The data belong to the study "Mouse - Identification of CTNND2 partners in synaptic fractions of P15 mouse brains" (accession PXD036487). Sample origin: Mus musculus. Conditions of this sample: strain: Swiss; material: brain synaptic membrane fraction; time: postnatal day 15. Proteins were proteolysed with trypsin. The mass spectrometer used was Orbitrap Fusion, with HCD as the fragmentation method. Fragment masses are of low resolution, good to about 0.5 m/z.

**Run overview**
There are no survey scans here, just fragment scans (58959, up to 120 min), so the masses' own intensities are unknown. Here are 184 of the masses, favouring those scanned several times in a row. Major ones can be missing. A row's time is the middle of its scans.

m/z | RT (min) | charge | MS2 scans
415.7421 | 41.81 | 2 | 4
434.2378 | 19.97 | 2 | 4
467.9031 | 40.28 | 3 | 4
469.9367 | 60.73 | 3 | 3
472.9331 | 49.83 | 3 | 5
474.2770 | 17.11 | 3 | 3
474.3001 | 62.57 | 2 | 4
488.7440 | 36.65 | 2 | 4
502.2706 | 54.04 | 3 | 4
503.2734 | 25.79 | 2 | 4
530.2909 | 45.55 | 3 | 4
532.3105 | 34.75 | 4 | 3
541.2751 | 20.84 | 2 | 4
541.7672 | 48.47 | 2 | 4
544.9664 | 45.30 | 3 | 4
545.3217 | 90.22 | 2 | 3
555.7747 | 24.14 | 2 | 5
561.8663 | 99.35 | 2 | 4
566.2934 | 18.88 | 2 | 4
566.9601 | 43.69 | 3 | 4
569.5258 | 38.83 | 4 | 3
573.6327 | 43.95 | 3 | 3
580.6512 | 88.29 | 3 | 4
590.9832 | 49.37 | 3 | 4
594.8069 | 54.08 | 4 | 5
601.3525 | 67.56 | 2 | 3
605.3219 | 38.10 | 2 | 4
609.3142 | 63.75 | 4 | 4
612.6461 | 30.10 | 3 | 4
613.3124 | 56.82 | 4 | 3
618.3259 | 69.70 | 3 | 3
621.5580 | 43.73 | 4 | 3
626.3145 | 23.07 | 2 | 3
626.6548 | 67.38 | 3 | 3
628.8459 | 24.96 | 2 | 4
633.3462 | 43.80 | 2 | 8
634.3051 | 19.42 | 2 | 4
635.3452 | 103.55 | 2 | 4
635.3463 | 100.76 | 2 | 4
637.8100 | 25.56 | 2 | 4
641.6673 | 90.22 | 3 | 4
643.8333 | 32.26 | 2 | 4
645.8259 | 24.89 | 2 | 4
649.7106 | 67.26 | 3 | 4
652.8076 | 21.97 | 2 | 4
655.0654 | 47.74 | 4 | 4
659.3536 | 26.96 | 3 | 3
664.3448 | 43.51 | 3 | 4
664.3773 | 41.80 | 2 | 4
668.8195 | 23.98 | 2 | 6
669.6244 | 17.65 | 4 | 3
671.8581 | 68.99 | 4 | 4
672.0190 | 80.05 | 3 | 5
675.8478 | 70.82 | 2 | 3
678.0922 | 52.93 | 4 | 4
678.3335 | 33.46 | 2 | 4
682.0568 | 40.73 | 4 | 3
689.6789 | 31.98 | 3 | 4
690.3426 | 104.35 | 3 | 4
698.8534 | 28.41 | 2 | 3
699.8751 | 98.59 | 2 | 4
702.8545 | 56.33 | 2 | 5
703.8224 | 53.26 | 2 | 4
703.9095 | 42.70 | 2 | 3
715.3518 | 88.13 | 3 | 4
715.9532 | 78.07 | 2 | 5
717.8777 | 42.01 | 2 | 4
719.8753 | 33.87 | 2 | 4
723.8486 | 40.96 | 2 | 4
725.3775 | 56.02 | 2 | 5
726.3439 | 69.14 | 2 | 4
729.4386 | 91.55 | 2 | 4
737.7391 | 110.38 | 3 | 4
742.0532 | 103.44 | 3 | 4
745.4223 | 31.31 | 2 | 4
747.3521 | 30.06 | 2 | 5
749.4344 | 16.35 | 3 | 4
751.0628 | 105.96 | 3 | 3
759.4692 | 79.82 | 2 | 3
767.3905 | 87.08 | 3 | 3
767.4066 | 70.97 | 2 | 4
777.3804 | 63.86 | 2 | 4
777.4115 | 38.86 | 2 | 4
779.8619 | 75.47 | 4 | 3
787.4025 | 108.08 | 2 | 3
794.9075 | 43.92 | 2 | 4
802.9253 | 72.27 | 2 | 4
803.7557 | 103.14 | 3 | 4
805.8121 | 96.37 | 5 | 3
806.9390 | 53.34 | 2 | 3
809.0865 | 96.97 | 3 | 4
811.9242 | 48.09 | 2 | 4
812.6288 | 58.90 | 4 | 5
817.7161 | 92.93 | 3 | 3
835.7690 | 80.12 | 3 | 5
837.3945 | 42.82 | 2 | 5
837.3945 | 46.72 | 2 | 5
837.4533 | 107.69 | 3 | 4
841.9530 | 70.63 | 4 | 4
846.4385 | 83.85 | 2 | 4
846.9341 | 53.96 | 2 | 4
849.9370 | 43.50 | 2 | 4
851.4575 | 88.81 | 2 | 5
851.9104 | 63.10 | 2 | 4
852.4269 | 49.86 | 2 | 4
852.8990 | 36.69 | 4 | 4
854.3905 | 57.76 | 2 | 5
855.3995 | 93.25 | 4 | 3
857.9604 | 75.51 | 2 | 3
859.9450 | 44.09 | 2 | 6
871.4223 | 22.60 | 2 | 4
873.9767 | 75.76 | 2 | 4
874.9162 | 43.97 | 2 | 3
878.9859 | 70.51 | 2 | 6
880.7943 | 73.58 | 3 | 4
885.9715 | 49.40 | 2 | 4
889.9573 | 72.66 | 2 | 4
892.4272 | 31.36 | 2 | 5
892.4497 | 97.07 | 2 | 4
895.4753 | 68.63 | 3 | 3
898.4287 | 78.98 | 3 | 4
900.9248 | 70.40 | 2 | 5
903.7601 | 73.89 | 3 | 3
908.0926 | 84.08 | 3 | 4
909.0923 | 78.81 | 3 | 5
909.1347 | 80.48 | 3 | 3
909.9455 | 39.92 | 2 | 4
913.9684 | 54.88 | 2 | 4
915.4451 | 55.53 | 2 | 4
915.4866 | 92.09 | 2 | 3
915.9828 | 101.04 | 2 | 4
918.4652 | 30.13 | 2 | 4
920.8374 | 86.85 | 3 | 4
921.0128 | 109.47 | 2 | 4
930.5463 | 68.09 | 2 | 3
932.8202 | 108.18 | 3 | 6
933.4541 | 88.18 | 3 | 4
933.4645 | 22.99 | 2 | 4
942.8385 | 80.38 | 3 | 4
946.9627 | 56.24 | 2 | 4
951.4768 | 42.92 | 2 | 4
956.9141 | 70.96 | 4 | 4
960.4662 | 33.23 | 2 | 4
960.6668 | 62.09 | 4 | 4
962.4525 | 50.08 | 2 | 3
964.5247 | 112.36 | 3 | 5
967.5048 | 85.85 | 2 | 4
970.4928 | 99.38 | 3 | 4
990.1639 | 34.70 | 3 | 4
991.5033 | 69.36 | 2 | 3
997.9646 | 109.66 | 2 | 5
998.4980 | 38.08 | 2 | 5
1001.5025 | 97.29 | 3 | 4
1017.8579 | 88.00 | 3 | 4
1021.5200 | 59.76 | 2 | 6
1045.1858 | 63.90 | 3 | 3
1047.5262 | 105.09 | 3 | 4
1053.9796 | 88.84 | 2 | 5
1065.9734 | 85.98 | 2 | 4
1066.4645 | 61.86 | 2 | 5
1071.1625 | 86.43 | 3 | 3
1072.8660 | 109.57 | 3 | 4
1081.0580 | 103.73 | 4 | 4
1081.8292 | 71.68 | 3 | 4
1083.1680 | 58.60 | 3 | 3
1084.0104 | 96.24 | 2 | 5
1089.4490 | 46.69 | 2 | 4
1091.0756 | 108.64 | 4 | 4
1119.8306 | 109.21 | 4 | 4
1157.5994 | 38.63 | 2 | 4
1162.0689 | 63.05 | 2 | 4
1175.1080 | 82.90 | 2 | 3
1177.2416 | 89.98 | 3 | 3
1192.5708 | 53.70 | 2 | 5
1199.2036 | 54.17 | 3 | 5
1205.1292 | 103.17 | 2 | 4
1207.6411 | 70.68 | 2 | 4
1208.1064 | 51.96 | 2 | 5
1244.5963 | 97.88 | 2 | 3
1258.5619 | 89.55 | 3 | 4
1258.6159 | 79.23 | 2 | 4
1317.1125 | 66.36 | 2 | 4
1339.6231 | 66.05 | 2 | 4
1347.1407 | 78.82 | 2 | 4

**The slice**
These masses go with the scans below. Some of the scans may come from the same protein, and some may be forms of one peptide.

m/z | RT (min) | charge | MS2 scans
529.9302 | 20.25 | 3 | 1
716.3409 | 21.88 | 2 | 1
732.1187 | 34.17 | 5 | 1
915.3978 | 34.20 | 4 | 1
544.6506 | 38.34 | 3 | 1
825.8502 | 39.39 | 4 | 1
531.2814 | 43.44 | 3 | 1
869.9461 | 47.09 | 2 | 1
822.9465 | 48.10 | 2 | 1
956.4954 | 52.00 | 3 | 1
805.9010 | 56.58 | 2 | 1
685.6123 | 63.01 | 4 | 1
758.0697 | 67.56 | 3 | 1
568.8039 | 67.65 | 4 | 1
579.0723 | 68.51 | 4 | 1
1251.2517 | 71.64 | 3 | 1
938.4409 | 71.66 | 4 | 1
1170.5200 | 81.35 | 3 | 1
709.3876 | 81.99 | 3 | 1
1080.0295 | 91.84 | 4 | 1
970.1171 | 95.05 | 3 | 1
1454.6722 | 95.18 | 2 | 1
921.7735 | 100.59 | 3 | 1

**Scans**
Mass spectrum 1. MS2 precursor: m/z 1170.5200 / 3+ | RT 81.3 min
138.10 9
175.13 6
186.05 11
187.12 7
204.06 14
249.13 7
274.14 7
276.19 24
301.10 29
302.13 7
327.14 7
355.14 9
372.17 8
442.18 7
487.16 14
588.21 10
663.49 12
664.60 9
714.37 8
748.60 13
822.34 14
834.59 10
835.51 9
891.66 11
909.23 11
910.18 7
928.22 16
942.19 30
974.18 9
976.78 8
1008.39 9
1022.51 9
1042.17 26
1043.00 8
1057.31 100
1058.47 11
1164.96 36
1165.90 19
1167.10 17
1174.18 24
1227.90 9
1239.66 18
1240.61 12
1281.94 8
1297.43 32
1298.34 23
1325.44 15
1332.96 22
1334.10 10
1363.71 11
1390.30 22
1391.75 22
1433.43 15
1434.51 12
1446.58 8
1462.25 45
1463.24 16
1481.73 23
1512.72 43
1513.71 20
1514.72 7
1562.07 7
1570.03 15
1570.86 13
Labelled peaks: y1 = 175.13, y2 = 276.19, y7 = 822.34, y9 = 1022.51, y12 = 1325.44, y12++ = 663.49, y14++ = 748.60, y16++ = 834.59, y17++ = 891.66, y18++ = 942.19, y20++ = 1042.17, y22++ = 1174.18, y23++ = 1239.66, y24++ = 1297.43, y25++ = 1332.96, y27++ = 1433.43, y30++ = 1570.03, b2 = 186.05, b3 = 301.10, b4 = 372.17, b5 = 487.16, b6 = 588.21, b4-NH3 = 355.14, b8-H2O or b14++ = 714.37, b20++ or y29+++ = 1008.39
Peptide matches: {"ANDADTGSNADMTYSITNGDGIGVFSISTDKDTR": 0.99}

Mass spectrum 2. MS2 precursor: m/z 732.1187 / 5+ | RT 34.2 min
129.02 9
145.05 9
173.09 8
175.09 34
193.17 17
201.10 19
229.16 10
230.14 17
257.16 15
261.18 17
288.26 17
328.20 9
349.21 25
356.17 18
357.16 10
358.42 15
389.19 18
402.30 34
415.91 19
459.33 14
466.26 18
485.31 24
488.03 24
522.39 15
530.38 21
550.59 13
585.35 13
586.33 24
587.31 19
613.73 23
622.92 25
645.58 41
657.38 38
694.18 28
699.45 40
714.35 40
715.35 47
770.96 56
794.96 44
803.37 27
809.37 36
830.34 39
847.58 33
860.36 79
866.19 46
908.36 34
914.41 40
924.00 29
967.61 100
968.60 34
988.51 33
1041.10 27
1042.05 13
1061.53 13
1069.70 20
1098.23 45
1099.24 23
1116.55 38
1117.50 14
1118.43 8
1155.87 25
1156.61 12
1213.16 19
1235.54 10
Labelled peaks: y1 = 175.09, y4 = 466.26, y7 = 803.37, y7++ = 402.30, y13++ = 794.96, y15++ = 924.00, y16++ = 967.61, y16+++ = 645.58, y17++ = 1041.10, y18++ = 1069.70, y19++ = 1098.23, y20+++ = 770.96, y21++ = 1213.16, y21+++ = 809.37, y23+++ = 866.19, y25+++ = 914.41, b2 = 201.10, b6 = 715.35, b6++ = 358.42, b7 = 830.34, b7++ = 415.91, b8++ = 459.33, b9++ = 488.03, b10 = 1061.53, a2 = 173.09
Peptide matches: {"AERETQDSGSGNDDGGFSEEWEAQRDSHLGPHR": 0.99}

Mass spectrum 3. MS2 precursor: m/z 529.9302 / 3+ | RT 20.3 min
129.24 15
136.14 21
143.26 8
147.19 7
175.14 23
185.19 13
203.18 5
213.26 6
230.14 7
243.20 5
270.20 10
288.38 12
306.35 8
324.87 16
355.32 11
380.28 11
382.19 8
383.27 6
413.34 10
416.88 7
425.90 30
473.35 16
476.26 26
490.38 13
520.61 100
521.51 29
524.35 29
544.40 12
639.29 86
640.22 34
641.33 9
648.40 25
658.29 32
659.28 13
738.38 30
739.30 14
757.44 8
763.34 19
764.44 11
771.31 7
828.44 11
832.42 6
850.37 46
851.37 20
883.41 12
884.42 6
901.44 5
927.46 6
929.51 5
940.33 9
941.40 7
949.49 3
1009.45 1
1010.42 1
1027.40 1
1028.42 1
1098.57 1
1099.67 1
Labelled peaks: y1 = 147.19, y4 = 490.38, y6 = 648.40, y6++ = 324.87, y7 = 763.34, y7++ = 382.19, y8 = 850.37, y8++ = 425.90, y9 = 949.49, b4 = 476.26, b5 = 639.29, b6 = 738.38, b7++ = 413.34, b8 = 940.33, b9 = 1027.40, b10 = 1098.57, y4-NH3 = 473.35, y5-NH3 = 544.40, y8-H2O = 832.42, y8-H2O++ = 416.88, b9-H2O = 1009.45, imm(Y) = 136.14, b5 isotope = 640.22, b6 isotope = 739.30, y7 isotope = 764.44, y8 isotope = 851.37, b8 isotope = 941.40
Peptide matches: {"RFDGYVSDSATNKK": 0.99}

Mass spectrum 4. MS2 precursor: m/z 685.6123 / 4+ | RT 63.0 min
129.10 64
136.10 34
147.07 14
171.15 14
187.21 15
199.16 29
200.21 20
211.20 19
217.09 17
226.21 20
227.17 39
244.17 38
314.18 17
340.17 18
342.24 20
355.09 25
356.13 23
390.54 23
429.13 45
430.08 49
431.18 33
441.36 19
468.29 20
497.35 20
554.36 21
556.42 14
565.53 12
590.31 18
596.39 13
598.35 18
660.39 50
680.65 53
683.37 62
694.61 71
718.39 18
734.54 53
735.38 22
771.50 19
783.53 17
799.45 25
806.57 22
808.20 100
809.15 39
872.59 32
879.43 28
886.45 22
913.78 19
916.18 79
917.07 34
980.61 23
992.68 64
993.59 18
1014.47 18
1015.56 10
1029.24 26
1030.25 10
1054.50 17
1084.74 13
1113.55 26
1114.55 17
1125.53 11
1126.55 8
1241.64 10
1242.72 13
Labelled peaks: y1 = 147.07, y2 = 244.17, y4 = 429.13, y7 = 771.50, y8 = 886.45, y9 = 1014.47, y10 = 1113.55, y11 = 1241.64, y13++ = 734.54, y14++ = 808.20, y15++ = 872.59, y16++ = 916.18, y17++ = 980.61, y18++ = 1029.24, b4 = 441.36, b5 = 554.36, b6 = 683.37, b6++ = 342.24, b10 = 1125.53, y1-H2O = 129.10, y2-H2O = 226.21, y19-H2O++ = 1084.74, b2-NH3 = 199.16, y9 isotope = 1015.56, y10 isotope = 1114.55, b10 isotope = 1126.55
Peptide matches: {"TNKPLEPESEFIIKVQDINDNAPK": 0.99}

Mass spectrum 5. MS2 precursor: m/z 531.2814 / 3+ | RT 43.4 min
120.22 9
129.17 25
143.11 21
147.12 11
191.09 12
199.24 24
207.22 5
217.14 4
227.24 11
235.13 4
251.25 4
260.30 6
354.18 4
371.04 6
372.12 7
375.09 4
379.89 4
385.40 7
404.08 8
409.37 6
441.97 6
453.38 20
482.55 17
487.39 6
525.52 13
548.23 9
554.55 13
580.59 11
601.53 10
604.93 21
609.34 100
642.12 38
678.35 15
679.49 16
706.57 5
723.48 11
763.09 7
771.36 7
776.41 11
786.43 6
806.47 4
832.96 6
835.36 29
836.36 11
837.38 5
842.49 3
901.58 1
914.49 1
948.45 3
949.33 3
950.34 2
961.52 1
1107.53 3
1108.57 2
Labelled peaks: y1 = 147.12, y2 = 260.30, y6 = 678.35, y7 = 806.47, y7++ = 404.08, y10 = 1107.53, y10++ = 554.55, y12++ = 679.49, y12+++ = 453.38, b2 = 235.13, b3 = 372.12, b7 = 786.43, b8 = 914.49, b11++ = 601.53, y1-H2O = 129.17, b2-H2O = 217.14, b3-H2O = 354.18, a2 = 207.22, y13+++ or b13+++ = 482.55, prec-H2O+++ = 525.52, imm(F) = 120.22
Peptide matches: {"FSHLGPFKDATMLK": 0.99}

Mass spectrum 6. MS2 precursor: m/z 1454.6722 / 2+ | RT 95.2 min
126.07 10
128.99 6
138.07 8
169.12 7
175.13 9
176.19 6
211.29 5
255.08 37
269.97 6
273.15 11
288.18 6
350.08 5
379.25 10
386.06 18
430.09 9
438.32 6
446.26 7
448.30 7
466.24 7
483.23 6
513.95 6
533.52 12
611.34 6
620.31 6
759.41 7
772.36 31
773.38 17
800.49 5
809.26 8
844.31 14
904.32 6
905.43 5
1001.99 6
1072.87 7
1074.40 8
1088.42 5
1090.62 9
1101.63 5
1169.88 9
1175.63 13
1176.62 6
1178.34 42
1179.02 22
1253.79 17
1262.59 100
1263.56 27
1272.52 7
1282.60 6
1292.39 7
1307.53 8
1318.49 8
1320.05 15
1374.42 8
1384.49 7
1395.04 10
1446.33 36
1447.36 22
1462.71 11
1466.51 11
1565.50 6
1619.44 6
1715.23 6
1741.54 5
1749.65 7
Labelled peaks: y1 = 175.13, y2 = 288.18, y4 = 446.26, y5 = 533.52, y6 = 620.31, y8 = 844.31, y10 = 1088.42, y11 = 1175.63, y21++ = 1178.34, b2 = 273.15, b3 = 386.06, b4 = 483.23, b2-H2O = 255.08, b4-NH3 = 466.24, b11-NH3 = 1272.52, y11 isotope = 1176.62
Peptide matches: {"(+42.01)-TEIPAPLSYFQNAQMSEDSHSSSAIR": 0.99}

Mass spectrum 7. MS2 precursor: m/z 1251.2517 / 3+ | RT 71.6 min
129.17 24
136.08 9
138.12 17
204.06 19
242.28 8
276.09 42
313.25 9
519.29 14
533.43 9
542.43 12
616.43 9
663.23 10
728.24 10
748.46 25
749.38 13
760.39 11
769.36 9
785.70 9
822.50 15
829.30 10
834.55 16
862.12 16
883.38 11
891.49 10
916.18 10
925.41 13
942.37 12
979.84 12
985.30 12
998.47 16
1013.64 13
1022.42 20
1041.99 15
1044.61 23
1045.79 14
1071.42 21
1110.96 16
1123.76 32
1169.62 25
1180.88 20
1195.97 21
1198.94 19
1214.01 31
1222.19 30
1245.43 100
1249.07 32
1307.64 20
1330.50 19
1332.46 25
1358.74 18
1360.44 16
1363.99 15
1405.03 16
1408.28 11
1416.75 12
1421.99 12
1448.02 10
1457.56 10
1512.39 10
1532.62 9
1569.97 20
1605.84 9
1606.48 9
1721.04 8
Labelled peaks: y2 = 276.09, y4 = 519.29, y7 = 822.50, y9 = 1022.42, y10 = 1169.62, y12++ = 663.23, y14++ = 748.46, y16++ = 834.55, y17++ = 891.49, y18++ = 942.37, y19++ = 998.47, y20++ = 1041.99, y21++ = 1123.76, y25++ = 1332.46, y29++ = 1512.39, y30++ = 1569.97, b2 = 242.28, b3 = 313.25, b5 = 542.43, b7 = 728.24, b8 = 829.30, b19++ = 985.30, b21++ = 1071.42, b24++ = 1214.01, y12-H2O = 1307.64, imm(Y) = 136.08
Peptide matches: {"IKANDADTGSNADMTYSITNGDGIGVFSISTDKDTR with an M+1 precursor": 0.85, "IKANDADTGSN(+0.98)ADMTYSITNGDGIGVFSISTDKDTR": 0.10}
The 1 Da shift has two readings: isotope or deamidation.

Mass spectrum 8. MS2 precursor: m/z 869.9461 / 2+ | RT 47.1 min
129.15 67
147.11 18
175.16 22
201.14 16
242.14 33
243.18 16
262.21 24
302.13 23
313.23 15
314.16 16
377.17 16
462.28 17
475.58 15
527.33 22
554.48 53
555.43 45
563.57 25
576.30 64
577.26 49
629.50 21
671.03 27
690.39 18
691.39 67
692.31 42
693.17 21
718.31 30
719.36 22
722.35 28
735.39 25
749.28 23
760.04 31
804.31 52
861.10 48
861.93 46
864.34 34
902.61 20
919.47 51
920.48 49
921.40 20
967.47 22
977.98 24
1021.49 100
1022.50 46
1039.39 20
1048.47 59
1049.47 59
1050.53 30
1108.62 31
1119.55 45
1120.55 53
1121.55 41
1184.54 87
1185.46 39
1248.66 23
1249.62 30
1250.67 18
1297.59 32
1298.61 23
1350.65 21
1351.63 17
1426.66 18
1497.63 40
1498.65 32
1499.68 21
Labelled peaks: y3 = 377.17, y6 = 722.35, y9 = 1021.49, y10 = 1184.54, y11 = 1297.59, y12 = 1426.66, y13 = 1497.63, y13++ = 749.28, b2 = 242.14, b3 = 313.23, b6 = 718.31, b13++ = 760.04, a5 = 527.33, a6 = 690.39, prec-H2O++ = 861.10, y9 isotope = 1022.50, y10 isotope = 1185.46, y11 isotope = 1298.61, y13 isotope = 1498.65
Peptide matches: {"KLAELYGEIESERTT": 0.99}

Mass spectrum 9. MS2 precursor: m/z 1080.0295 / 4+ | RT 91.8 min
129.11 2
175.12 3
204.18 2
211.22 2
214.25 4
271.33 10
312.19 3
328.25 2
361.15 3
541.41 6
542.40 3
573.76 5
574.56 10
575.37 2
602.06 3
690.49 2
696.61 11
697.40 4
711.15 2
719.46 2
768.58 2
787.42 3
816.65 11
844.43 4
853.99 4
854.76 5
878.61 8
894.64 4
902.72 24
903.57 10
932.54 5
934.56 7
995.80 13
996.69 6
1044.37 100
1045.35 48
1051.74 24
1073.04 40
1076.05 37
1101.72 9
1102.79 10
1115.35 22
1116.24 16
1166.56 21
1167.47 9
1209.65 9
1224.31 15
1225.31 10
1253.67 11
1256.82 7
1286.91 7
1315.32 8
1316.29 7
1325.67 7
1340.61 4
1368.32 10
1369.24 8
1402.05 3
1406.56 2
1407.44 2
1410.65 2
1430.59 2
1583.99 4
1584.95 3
Labelled peaks: y1 = 175.12, y4 = 541.41, y4++ = 271.33, y15++ = 853.99, y16++ = 902.72, y18++ = 995.80, y19++ = 1044.37, y19+++ = 696.61, y26+++ = 934.56, y34+++ = 1253.67, b2 = 214.25, b14++ = 787.42, b19++ = 1051.74, y4 isotope = 542.40
Peptide matches: {"VNEDTMEPLRDSEGLCIPCQPGEPGLLVGQINQQDPLRR": 0.98}

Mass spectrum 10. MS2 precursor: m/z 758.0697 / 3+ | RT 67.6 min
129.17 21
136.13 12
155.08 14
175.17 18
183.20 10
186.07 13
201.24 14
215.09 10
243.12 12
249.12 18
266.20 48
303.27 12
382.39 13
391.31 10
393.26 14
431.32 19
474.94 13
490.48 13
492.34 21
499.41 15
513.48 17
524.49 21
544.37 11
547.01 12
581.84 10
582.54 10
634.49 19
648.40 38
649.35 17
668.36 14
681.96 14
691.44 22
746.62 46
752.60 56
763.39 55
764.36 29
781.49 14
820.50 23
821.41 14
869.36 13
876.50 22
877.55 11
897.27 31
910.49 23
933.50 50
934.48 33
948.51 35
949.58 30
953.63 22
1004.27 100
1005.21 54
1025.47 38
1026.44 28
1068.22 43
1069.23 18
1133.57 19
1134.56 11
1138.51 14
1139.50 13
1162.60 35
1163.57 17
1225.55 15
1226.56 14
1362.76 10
Labelled peaks: y1 = 175.17, y2 = 303.27, y3 = 431.32, y4 = 544.37, y5 = 691.44, y6 = 820.50, y7 = 948.51, y7++ = 474.94, y8++ = 524.49, y9 = 1162.60, y9++ = 581.84, y11 = 1362.76, y11++ = 681.96, y12++ = 746.62, y15++ = 897.27, y16++ = 953.63, y17++ = 1004.27, y18++ = 1068.22, b2 = 266.20, b6 = 668.36, b7 = 781.49, b7++ = 391.31, b8 = 910.49, b9++ = 499.41, b11 = 1225.55, b2-NH3 = 249.12, b7-H2O = 763.39, b9-H2O++ = 490.48, b10-H2O++ = 547.01, b7-H2O isotope = 764.36, y6 isotope = 821.41, y9 isotope = 1163.57, b11 isotope = 1226.56
Peptide matches: {"HQTLSTLESIDVQEFIKQR": 0.99}

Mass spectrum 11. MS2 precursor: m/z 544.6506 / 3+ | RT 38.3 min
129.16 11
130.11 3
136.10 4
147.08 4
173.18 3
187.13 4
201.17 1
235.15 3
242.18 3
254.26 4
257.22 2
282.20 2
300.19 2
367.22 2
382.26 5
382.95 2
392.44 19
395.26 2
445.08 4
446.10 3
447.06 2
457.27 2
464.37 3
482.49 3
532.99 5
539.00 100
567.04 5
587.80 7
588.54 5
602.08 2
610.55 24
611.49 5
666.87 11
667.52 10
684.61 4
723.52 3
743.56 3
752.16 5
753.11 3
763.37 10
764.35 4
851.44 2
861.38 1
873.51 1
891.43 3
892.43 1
Labelled peaks: y1 = 147.08, y6 = 763.37, y6++ = 382.26, y7 = 891.43, y9++ = 567.04, y10++ = 610.55, y11++ = 666.87, y13++ = 752.16, b2 = 187.13, b3 = 300.19, y1-H2O = 129.16, b4-H2O = 395.26, prec-H2O+++ = 539.00, imm(Y) = 136.10, y6 isotope = 764.35, y7 isotope = 892.43
Peptide matches: {"EGILSLKKPLNYEK": 0.99}

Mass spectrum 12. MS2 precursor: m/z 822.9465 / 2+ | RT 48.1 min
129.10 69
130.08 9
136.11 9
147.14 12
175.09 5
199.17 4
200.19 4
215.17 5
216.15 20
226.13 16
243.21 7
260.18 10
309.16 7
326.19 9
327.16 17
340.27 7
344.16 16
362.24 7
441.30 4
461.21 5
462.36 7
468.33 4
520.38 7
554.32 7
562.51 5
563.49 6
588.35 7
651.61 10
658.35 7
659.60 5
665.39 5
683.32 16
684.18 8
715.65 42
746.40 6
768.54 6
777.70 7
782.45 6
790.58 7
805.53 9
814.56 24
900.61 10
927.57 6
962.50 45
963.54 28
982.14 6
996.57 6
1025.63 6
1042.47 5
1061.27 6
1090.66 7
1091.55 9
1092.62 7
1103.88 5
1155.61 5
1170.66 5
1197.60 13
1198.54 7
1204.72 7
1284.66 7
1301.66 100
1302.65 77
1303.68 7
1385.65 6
Relative to scan 4, the neutral mass is about 1094.54 Da lighter. Recurring here: scan 4's b4, b5, b6 and y1.
Labelled peaks: y1 = 147.14, y2 = 260.18, y4 = 520.38, y8 = 962.50, y9 = 1091.55, y10 = 1204.72, y11 = 1301.66, y11++ = 651.61, y12++ = 715.65, b2 = 216.15, b3 = 344.16, b4 = 441.30, b5 = 554.32, b6 = 683.32, b9 = 996.57, b12 = 1385.65, y1-H2O = 129.10, y2-NH3 = 243.21, y11-NH3 = 1284.66, b2-NH3 = 199.17, b3-H2O = 326.19, b3-NH3 = 327.16, b6-H2O = 665.39, b6 isotope = 684.18, y8 isotope = 963.54, y9 isotope = 1092.62, y11 isotope = 1302.65
Peptide matches: {"TNKPLEPESEFIIK": 0.99}

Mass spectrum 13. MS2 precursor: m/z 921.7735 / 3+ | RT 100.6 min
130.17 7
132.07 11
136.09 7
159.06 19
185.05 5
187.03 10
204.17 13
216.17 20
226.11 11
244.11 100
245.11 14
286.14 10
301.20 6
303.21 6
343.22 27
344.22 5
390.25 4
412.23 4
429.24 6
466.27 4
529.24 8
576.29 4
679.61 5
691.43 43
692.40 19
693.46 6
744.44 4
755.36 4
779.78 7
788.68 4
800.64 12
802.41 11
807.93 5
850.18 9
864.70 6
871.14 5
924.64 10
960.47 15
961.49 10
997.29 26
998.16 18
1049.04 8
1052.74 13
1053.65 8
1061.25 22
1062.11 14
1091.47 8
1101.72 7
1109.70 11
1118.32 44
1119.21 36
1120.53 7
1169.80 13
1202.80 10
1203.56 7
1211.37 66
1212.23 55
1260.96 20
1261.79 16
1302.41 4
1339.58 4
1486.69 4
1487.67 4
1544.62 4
Labelled peaks: y2 = 204.17, y3 = 303.21, y4 = 466.27, y6 = 691.43, y9 = 960.47, y10 = 1091.47, y12++ = 679.61, y13 = 1486.69, y14++ = 800.64, y15++ = 850.18, y17++ = 997.29, y18++ = 1061.25, y19++ = 1118.32, y20++ = 1211.37, y20+++ = 807.93, y21++ = 1260.96, b2 = 244.11, b3 = 343.22, b4 = 529.24, y1-NH3 = 130.17, y3-NH3 = 286.14, y5-H2O = 576.29, y12-H2O = 1339.58, b2-H2O = 226.11, a2 = 216.17, imm(Y) = 136.09, imm(W) = 159.06, y6 isotope = 692.40, y9 isotope = 961.49, y13 isotope = 1487.67
Peptide matches: {"GWVWNQFFVLEEHMGPDPQYVGK": 0.99}

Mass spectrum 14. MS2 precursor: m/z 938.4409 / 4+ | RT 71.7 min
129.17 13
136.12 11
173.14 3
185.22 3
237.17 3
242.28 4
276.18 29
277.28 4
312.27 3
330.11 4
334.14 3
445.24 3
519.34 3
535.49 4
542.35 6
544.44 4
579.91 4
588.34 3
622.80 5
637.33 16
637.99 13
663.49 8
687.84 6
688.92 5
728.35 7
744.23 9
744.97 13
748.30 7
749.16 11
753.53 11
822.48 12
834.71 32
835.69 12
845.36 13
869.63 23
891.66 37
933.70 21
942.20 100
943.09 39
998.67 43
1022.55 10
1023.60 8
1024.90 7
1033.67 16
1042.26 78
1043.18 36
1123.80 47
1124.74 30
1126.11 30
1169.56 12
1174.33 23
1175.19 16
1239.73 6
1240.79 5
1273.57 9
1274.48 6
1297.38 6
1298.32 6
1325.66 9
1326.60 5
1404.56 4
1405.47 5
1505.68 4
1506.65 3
Relative to scan 1, this peptide measures about 241.20 Da heavier. Shared peaks include scan 1's y12++, y14++, y17++, y18++, y20++, y22++, y23++ and y24++. Shifted by that mass: that scan's b3 to 542.35 (b5 here), b5 to 728.35 (b7 here).
Labelled peaks: y2 = 276.18, y4 = 519.34, y7 = 822.48, y9 = 1022.55, y10 = 1169.56, y12 = 1325.66, y12++ = 663.49, y14++ = 748.30, y17++ = 891.66, y18++ = 942.20, y19++ = 998.67, y20++ = 1042.26, y21++ = 1123.80, y22++ = 1174.33, y23++ = 1239.73, y24++ = 1297.38, b2 = 242.28, b5 = 542.35, b7 = 728.35, b11++ = 544.44, b12++ = 579.91, b13 = 1273.57, b13++ = 637.33, b14 = 1404.56, b15 = 1505.68, b15++ = 753.53, y16++ or b16++ = 834.71, b17-H2O++ or b9-NH3 = 869.63, b20-H2O++ or y20-NH3++ = 1033.67, imm(Y) = 136.12, y9 isotope = 1023.60, b13 isotope = 1274.48, y12 isotope = 1326.60, b15 isotope = 1506.65
Peptide matches: {"IKANDADTGSNADMTYSITNGDGIGVFSISTDKDTR": 0.99}

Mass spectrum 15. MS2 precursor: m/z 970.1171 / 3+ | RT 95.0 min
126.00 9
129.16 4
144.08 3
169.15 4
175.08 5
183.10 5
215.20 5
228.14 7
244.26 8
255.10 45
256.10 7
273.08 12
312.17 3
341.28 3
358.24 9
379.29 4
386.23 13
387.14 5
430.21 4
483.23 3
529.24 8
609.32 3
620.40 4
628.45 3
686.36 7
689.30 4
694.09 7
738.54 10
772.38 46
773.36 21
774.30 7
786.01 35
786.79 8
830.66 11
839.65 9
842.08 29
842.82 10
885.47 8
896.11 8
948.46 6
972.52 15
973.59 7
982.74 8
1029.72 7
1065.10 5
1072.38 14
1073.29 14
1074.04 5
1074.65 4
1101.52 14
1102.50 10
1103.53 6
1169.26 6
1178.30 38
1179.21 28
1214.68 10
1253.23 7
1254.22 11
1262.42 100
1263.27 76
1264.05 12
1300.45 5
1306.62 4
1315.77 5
Same neutral mass as scan 6, in a different charge state and at about the same time. Shared peaks include that scan's b2, b3, b4, y1, y6 and y21++.
Labelled peaks: y1 = 175.08, y6 = 620.40, y7++ = 379.29, y12 = 1306.62, y18++ = 1029.72, y19++ = 1073.29, y21++ = 1178.30, y21+++ = 786.01, y23++ = 1262.42, y23+++ = 842.08, b1 = 144.08, b2 = 273.08, b3 = 386.23, b4 = 483.23, y3-H2O = 341.28, b2-H2O = 255.10, a3 = 358.24, b3 isotope = 387.14
Peptide matches: {"(+42.01)-TEIPAPLSYFQNAQMSEDSHSSSAIR": 0.90}

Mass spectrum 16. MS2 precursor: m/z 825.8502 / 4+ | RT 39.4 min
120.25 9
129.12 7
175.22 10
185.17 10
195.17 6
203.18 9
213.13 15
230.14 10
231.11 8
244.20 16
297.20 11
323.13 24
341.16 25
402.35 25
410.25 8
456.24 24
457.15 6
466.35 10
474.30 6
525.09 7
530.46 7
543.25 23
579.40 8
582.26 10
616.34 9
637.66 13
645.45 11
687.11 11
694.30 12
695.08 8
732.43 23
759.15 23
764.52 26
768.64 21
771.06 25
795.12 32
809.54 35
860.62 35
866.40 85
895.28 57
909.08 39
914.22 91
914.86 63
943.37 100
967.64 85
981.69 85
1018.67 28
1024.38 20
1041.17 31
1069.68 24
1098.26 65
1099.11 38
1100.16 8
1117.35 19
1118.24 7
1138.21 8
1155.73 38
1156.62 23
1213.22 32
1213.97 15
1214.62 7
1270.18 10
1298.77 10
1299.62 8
Compared with scan 2, this peptide measures about 356.19 Da lighter. Shared peaks include that scan's y16+++, y17++, y18++, y19++, y20+++, y21++, y23+++ and y25+++. Moved by the same mass: scan 2's b7 to 474.30 (b4 here).
Labelled peaks: y1 = 175.22, y4 = 466.35, y5 = 579.40, y7++ = 402.35, y11++ = 637.66, y13++ = 795.12, y15+++ = 616.34, y16++ = 967.64, y16+++ = 645.45, y17++ = 1041.17, y18++ = 1069.68, y19++ = 1098.26, y19+++ = 732.43, y20++ = 1155.73, y20+++ = 771.06, y21++ = 1213.22, y22++ = 1270.18, y23++ = 1298.77, y23+++ = 866.40, y24+++ = 895.28, y25+++ = 914.22, y26+++ = 943.37, y27+++ = 981.69, y28+++ = 1024.38, b4 = 474.30, b12++ = 582.26, b2-H2O = 213.13, b3-H2O = 341.16, b4-H2O = 456.24, b5-H2O = 543.25, b7-H2O = 687.11, a2 = 203.18, imm(F) = 120.25
Peptide matches: {"ETQDSGSGNDDGGFSEEWEAQRDSHLGPHR": 0.99}

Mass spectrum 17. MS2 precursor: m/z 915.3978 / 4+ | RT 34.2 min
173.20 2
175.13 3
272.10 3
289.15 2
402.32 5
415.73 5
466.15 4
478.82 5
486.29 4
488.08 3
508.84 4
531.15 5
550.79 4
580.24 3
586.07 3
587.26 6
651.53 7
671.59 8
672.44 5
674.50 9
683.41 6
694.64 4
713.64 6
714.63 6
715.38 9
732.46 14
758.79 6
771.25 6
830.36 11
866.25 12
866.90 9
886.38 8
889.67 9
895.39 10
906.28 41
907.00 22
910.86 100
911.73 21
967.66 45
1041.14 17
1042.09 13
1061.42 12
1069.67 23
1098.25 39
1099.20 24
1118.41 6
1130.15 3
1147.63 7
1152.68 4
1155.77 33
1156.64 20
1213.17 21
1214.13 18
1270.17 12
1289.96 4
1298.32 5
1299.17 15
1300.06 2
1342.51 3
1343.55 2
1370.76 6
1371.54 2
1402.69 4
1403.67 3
Labelled peaks: y1 = 175.13, y4 = 466.15, y7++ = 402.32, y12 = 1402.69, y16++ = 967.66, y17++ = 1041.14, y18++ = 1069.67, y19++ = 1098.25, y20++ = 1155.77, y21++ = 1213.17, y22++ = 1270.17, y23+++ = 866.25, y24+++ = 895.39, y25++ = 1370.76, b4 = 486.29, b5 = 587.26, b6 = 715.38, b7 = 830.36, b7++ = 415.73, b10 = 1061.42, b11 = 1118.41, b13++ = 674.50, b18++ = 906.28, a2 = 173.20, y12 isotope = 1403.67
Peptide matches: {"AERETQDSGSGNDDGGFSEEWEAQRDSHLGPHR with an M+2 precursor": 0.95}

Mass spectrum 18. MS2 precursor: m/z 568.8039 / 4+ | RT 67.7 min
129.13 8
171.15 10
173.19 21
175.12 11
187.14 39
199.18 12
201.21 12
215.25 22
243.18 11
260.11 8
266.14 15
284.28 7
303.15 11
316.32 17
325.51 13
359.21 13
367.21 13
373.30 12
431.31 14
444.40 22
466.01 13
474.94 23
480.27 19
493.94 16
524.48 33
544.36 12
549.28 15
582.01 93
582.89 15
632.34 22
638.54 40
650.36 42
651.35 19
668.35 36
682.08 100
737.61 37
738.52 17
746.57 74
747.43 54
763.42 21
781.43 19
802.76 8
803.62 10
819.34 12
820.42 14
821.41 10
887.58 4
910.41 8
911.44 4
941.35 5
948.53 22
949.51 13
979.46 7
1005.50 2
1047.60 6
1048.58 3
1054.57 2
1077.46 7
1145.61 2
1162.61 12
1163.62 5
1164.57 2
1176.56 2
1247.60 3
The same neutral mass as scan 10, at another charge and at about the same time. Shared peaks include scan 10's y6, y7, y7++, y8++, y9, y9++, y11++ and y12++.
Labelled peaks: y1 = 175.12, y2 = 303.15, y3 = 431.31, y4 = 544.36, y6 = 820.42, y7 = 948.53, y7++ = 474.94, y8 = 1047.60, y8++ = 524.48, y9 = 1162.61, y9++ = 582.01, y10++ = 638.54, y11++ = 682.08, y12++ = 746.57, y13++ = 802.76, b2 = 266.14, b3 = 367.21, b4 = 480.27, b5++ = 284.28, b6 = 668.35, b7 = 781.43, b8 = 910.41, y9-NH3 = 1145.61, y12-H2O++ = 737.61, b5-H2O = 549.28, b6-H2O = 650.36, b7-H2O = 763.42, b9-H2O = 979.46, b8 isotope = 911.44, y7 isotope = 949.51, y8 isotope = 1048.58, y9 isotope = 1163.62
Peptide matches: {"HQTLSTLESIDVQEFIKQR": 0.99}

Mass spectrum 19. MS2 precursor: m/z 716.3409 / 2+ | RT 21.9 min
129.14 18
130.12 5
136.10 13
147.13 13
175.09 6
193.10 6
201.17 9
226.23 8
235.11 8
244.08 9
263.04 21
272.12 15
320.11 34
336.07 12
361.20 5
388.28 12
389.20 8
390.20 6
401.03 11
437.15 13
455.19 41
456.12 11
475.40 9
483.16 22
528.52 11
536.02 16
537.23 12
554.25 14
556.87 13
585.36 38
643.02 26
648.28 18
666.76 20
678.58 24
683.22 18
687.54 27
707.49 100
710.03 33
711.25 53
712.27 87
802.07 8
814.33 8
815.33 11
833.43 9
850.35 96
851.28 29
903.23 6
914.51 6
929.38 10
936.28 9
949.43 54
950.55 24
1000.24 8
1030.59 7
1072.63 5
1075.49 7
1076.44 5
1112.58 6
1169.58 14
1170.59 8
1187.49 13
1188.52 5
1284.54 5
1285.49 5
Against scan 3, the neutral mass is about 156.10 Da lighter. The peaks in common include that scan's y1, y6, y8 and y9. Moved by the same mass: scan 3's b4 to 320.11 (b3 here), b5 to 483.16 (b4 here).
Labelled peaks: y1 = 147.13, y3 = 389.20, y6 = 648.28, y8 = 850.35, y9 = 949.43, y9++ = 475.40, y10 = 1112.58, y10++ = 556.87, y11 = 1169.58, y11++ = 585.36, y12 = 1284.54, b2 = 263.04, b3 = 320.11, b4 = 483.16, b12 = 1285.49, y1-H2O = 129.14, y8-NH3 = 833.43, a2 = 235.11, a4 = 455.19, a5 = 554.25, prec-H2O++ = 707.49, imm(Y) = 136.10, y8 isotope = 851.28, y9 isotope = 950.55, y11 isotope = 1170.59
Peptide matches: {"FDGYVSDSATNKK": 0.99}

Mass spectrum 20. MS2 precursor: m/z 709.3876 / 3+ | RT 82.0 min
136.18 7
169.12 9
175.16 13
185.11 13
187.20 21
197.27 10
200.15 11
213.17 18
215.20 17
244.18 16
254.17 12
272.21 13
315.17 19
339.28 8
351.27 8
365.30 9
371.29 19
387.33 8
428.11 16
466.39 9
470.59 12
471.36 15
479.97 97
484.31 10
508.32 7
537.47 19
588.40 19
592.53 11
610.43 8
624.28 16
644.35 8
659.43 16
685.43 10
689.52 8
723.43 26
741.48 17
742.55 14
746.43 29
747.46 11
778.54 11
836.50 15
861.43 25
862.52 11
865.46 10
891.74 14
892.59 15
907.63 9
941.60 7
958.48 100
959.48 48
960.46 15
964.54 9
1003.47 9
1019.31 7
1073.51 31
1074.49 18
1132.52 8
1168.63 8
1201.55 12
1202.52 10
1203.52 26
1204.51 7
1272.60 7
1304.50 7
Labelled peaks: y1 = 175.16, y3 = 387.33, y5 = 588.40, y6 = 659.43, y7 = 746.43, y8 = 861.43, y9 = 958.48, y9++ = 479.97, y10 = 1073.51, y10++ = 537.47, y11 = 1201.55, y12 = 1272.60, b3 = 272.21, b5 = 484.31, b8 = 741.48, b12 = 1168.63, y9-NH3 = 941.60, b3-H2O = 254.17, b5-H2O = 466.39, b8-H2O = 723.43, b9-H2O = 836.50, a3 = 244.18, y7 isotope = 747.46, y8 isotope = 862.52, y9 isotope = 959.48, y10 isotope = 1074.49, y11 isotope = 1202.52
Peptide matches: {"IGTIVGTVLAQDPDSANSLVR": 0.98}

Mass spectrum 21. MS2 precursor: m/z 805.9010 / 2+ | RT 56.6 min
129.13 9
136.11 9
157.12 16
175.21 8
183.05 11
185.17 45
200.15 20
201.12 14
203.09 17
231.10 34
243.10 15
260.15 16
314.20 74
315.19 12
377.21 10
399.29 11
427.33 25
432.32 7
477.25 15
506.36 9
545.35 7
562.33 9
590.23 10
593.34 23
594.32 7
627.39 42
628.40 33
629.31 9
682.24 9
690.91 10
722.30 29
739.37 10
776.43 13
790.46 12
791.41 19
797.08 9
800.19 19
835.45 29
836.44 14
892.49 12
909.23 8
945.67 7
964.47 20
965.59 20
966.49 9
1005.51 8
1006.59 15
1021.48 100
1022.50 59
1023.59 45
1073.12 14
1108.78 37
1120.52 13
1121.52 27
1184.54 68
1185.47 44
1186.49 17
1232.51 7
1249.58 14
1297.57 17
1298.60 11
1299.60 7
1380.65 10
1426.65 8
Against scan 8, this peptide measures about 128.09 Da lighter. Shared peaks include that scan's y3, y6, y9, y10, y11 and y12. Shifted by that mass: scan 8's b3 to 185.17 (b2 here), b6 to 590.23 (b5 here).
Labelled peaks: y3 = 377.21, y4 = 506.36, y5 = 593.34, y6 = 722.30, y7 = 835.45, y8 = 964.47, y9 = 1021.48, y10 = 1184.54, y11 = 1297.57, y12 = 1426.65, b2 = 185.17, b3 = 314.20, b4 = 427.33, b5 = 590.23, b7 = 776.43, y2-H2O = 203.09, a2 = 157.12, a4 = 399.29, a5 = 562.33, prec-H2O++ = 797.08, imm(Y) = 136.11, y5 isotope = 594.32, y7 isotope = 836.44, y9 isotope = 1022.50, y10 isotope = 1185.47, y11 isotope = 1298.60
Peptide matches: {"LAELYGEIESERTT": 0.99}

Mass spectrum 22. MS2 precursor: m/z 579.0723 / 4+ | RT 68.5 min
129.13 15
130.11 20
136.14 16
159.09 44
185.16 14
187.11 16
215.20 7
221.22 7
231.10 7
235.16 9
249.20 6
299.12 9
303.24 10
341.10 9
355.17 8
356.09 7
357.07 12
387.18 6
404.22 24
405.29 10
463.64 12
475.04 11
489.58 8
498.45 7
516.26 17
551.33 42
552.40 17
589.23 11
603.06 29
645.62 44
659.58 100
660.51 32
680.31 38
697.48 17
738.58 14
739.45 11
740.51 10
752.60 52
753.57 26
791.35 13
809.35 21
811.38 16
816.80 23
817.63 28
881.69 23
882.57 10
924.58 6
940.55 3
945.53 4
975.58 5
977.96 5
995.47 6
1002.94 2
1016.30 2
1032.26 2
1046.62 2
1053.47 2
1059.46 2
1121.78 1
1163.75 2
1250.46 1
Labelled peaks: y2 = 303.24, y3 = 404.22, y4 = 551.33, y5 = 680.31, y6 = 809.35, y7 = 995.47, y7++ = 498.45, y12+++ = 516.26, y19+++ = 738.58, b3++ = 185.16, b6++ = 299.12, b12++ = 603.06, b13++ = 659.58, b14++ = 752.60, b15++ = 816.80, b16++ = 881.69, y3-NH3 = 387.18, y6-H2O = 791.35, a3 or y5++ = 341.10, imm(W) = 159.09, y4 isotope = 552.40
Peptide matches: {"VRLAVGNGLRPAIWEEFTQR with an M+1 precursor": 0.99}

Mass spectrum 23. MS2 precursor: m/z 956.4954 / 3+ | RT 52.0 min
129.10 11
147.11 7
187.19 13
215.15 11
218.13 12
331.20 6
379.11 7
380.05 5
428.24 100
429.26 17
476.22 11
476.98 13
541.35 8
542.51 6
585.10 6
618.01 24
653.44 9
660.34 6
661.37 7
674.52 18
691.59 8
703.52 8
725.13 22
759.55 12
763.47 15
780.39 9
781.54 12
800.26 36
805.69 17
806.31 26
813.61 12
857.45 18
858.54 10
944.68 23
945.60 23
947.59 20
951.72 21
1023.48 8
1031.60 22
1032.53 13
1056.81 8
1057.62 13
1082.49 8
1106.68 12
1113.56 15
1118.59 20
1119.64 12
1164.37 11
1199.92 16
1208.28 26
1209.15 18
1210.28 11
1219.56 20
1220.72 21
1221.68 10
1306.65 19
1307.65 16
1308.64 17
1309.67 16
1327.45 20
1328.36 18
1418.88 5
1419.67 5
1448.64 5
Labelled peaks: y1 = 147.11, y2 = 218.13, y3 = 331.20, y4 = 428.24, y5 = 541.35, y8 = 857.45, y10 = 1031.60, y11 = 1118.59, y12 = 1219.56, y13 = 1306.65, y14 = 1419.67, y26++ = 1327.45, b2 = 215.15, b6 = 653.44, b13++ = 660.34, b14 = 1448.64, b14++ = 725.13, b15++ = 781.54, b22++ = 1106.68, b23++ = 1164.37, b24++ = 1220.72, y1-H2O = 129.10, b10-NH3 = 1057.62, a2 = 187.19, y4 isotope = 429.26, y8 isotope = 858.54, y10 isotope = 1032.53, y11 isotope = 1119.64, y13 isotope = 1307.65
Peptide matches: {"LTPANRPINPSTGELSTSSSSNDIPIAK": 0.99}

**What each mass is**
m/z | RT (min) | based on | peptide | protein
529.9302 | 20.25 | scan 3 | RFDGYVSDSATNKK | Slc27a1
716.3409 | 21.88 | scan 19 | FDGYVSDSATNKK | Slc27a1
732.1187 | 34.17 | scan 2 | AERETQDSGSGNDDGGFSEEWEAQRDSHLGPHR | Psen1
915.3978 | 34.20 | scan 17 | AERETQDSGSGNDDGGFSEEWEAQRDSHLGPHR with an M+2 precursor | Psen1
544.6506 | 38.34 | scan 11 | EGILSLKKPLNYEK | Cdh18
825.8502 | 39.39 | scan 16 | ETQDSGSGNDDGGFSEEWEAQRDSHLGPHR | Psen1
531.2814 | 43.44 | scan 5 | FSHLGPFKDATMLK | Cdh18
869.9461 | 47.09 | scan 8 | KLAELYGEIESERTT | Cdh18
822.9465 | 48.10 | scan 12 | TNKPLEPESEFIIK | Cdh18
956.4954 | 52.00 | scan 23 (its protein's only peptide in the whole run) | LTPANRPINPSTGELSTSSSSNDIPIAK | Mcc (rests on one peptide)
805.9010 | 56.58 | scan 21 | LAELYGEIESERTT | Cdh18
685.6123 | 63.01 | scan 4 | TNKPLEPESEFIIKVQDINDNAPK | Cdh18
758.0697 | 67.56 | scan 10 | HQTLSTLESIDVQEFIKQR | Cdh18
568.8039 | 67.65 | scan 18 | HQTLSTLESIDVQEFIKQR | Cdh18
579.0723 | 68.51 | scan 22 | VRLAVGNGLRPAIWEEFTQR with an M+1 precursor | Slc27a1
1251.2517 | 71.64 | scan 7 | IKANDADTGSNADMTYSITNGDGIGVFSISTDKDTR with an M+1 precursor | Cdh18
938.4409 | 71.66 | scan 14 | IKANDADTGSNADMTYSITNGDGIGVFSISTDKDTR | Cdh18
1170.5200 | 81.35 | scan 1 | ANDADTGSNADMTYSITNGDGIGVFSISTDKDTR | Cdh18
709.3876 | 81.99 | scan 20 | IGTIVGTVLAQDPDSANSLVR | Cdh18
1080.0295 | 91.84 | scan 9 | VNEDTMEPLRDSEGLCIPCQPGEPGLLVGQINQQDPLRR | Slc27a1
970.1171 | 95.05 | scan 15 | (+42.01)-TEIPAPLSYFQNAQMSEDSHSSSAIR | Psen1
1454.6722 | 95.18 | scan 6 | (+42.01)-TEIPAPLSYFQNAQMSEDSHSSSAIR | Psen1
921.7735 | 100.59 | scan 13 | GWVWNQFFVLEEHMGPDPQYVGK | Cdh18

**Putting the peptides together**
- Scans 1, 4, 5, 7, 8, 10, 11, 12, 13, 14, 18, 20 and 21: 11 peptides of Cadherin 18 (Cdh18, E9Q9Q6). These scans cover residues 54-76, 135-158, 290-339, 358-371, 398-418, 701-719 and 776-790 of its 790 residues.
- Scans 2, 6, 15, 16 and 17: 3 peptides of Presenilin-1 (Psen1, P49769). These scans cover residues 2-27 and 320-352 of its 467 residues.
- Scans 3, 9, 19 and 22: 4 peptides of Long-chain fatty acid transport protein 1 (Slc27a1, Q60714). These scans cover residues 358-377 and 424-475 of its 646 residues.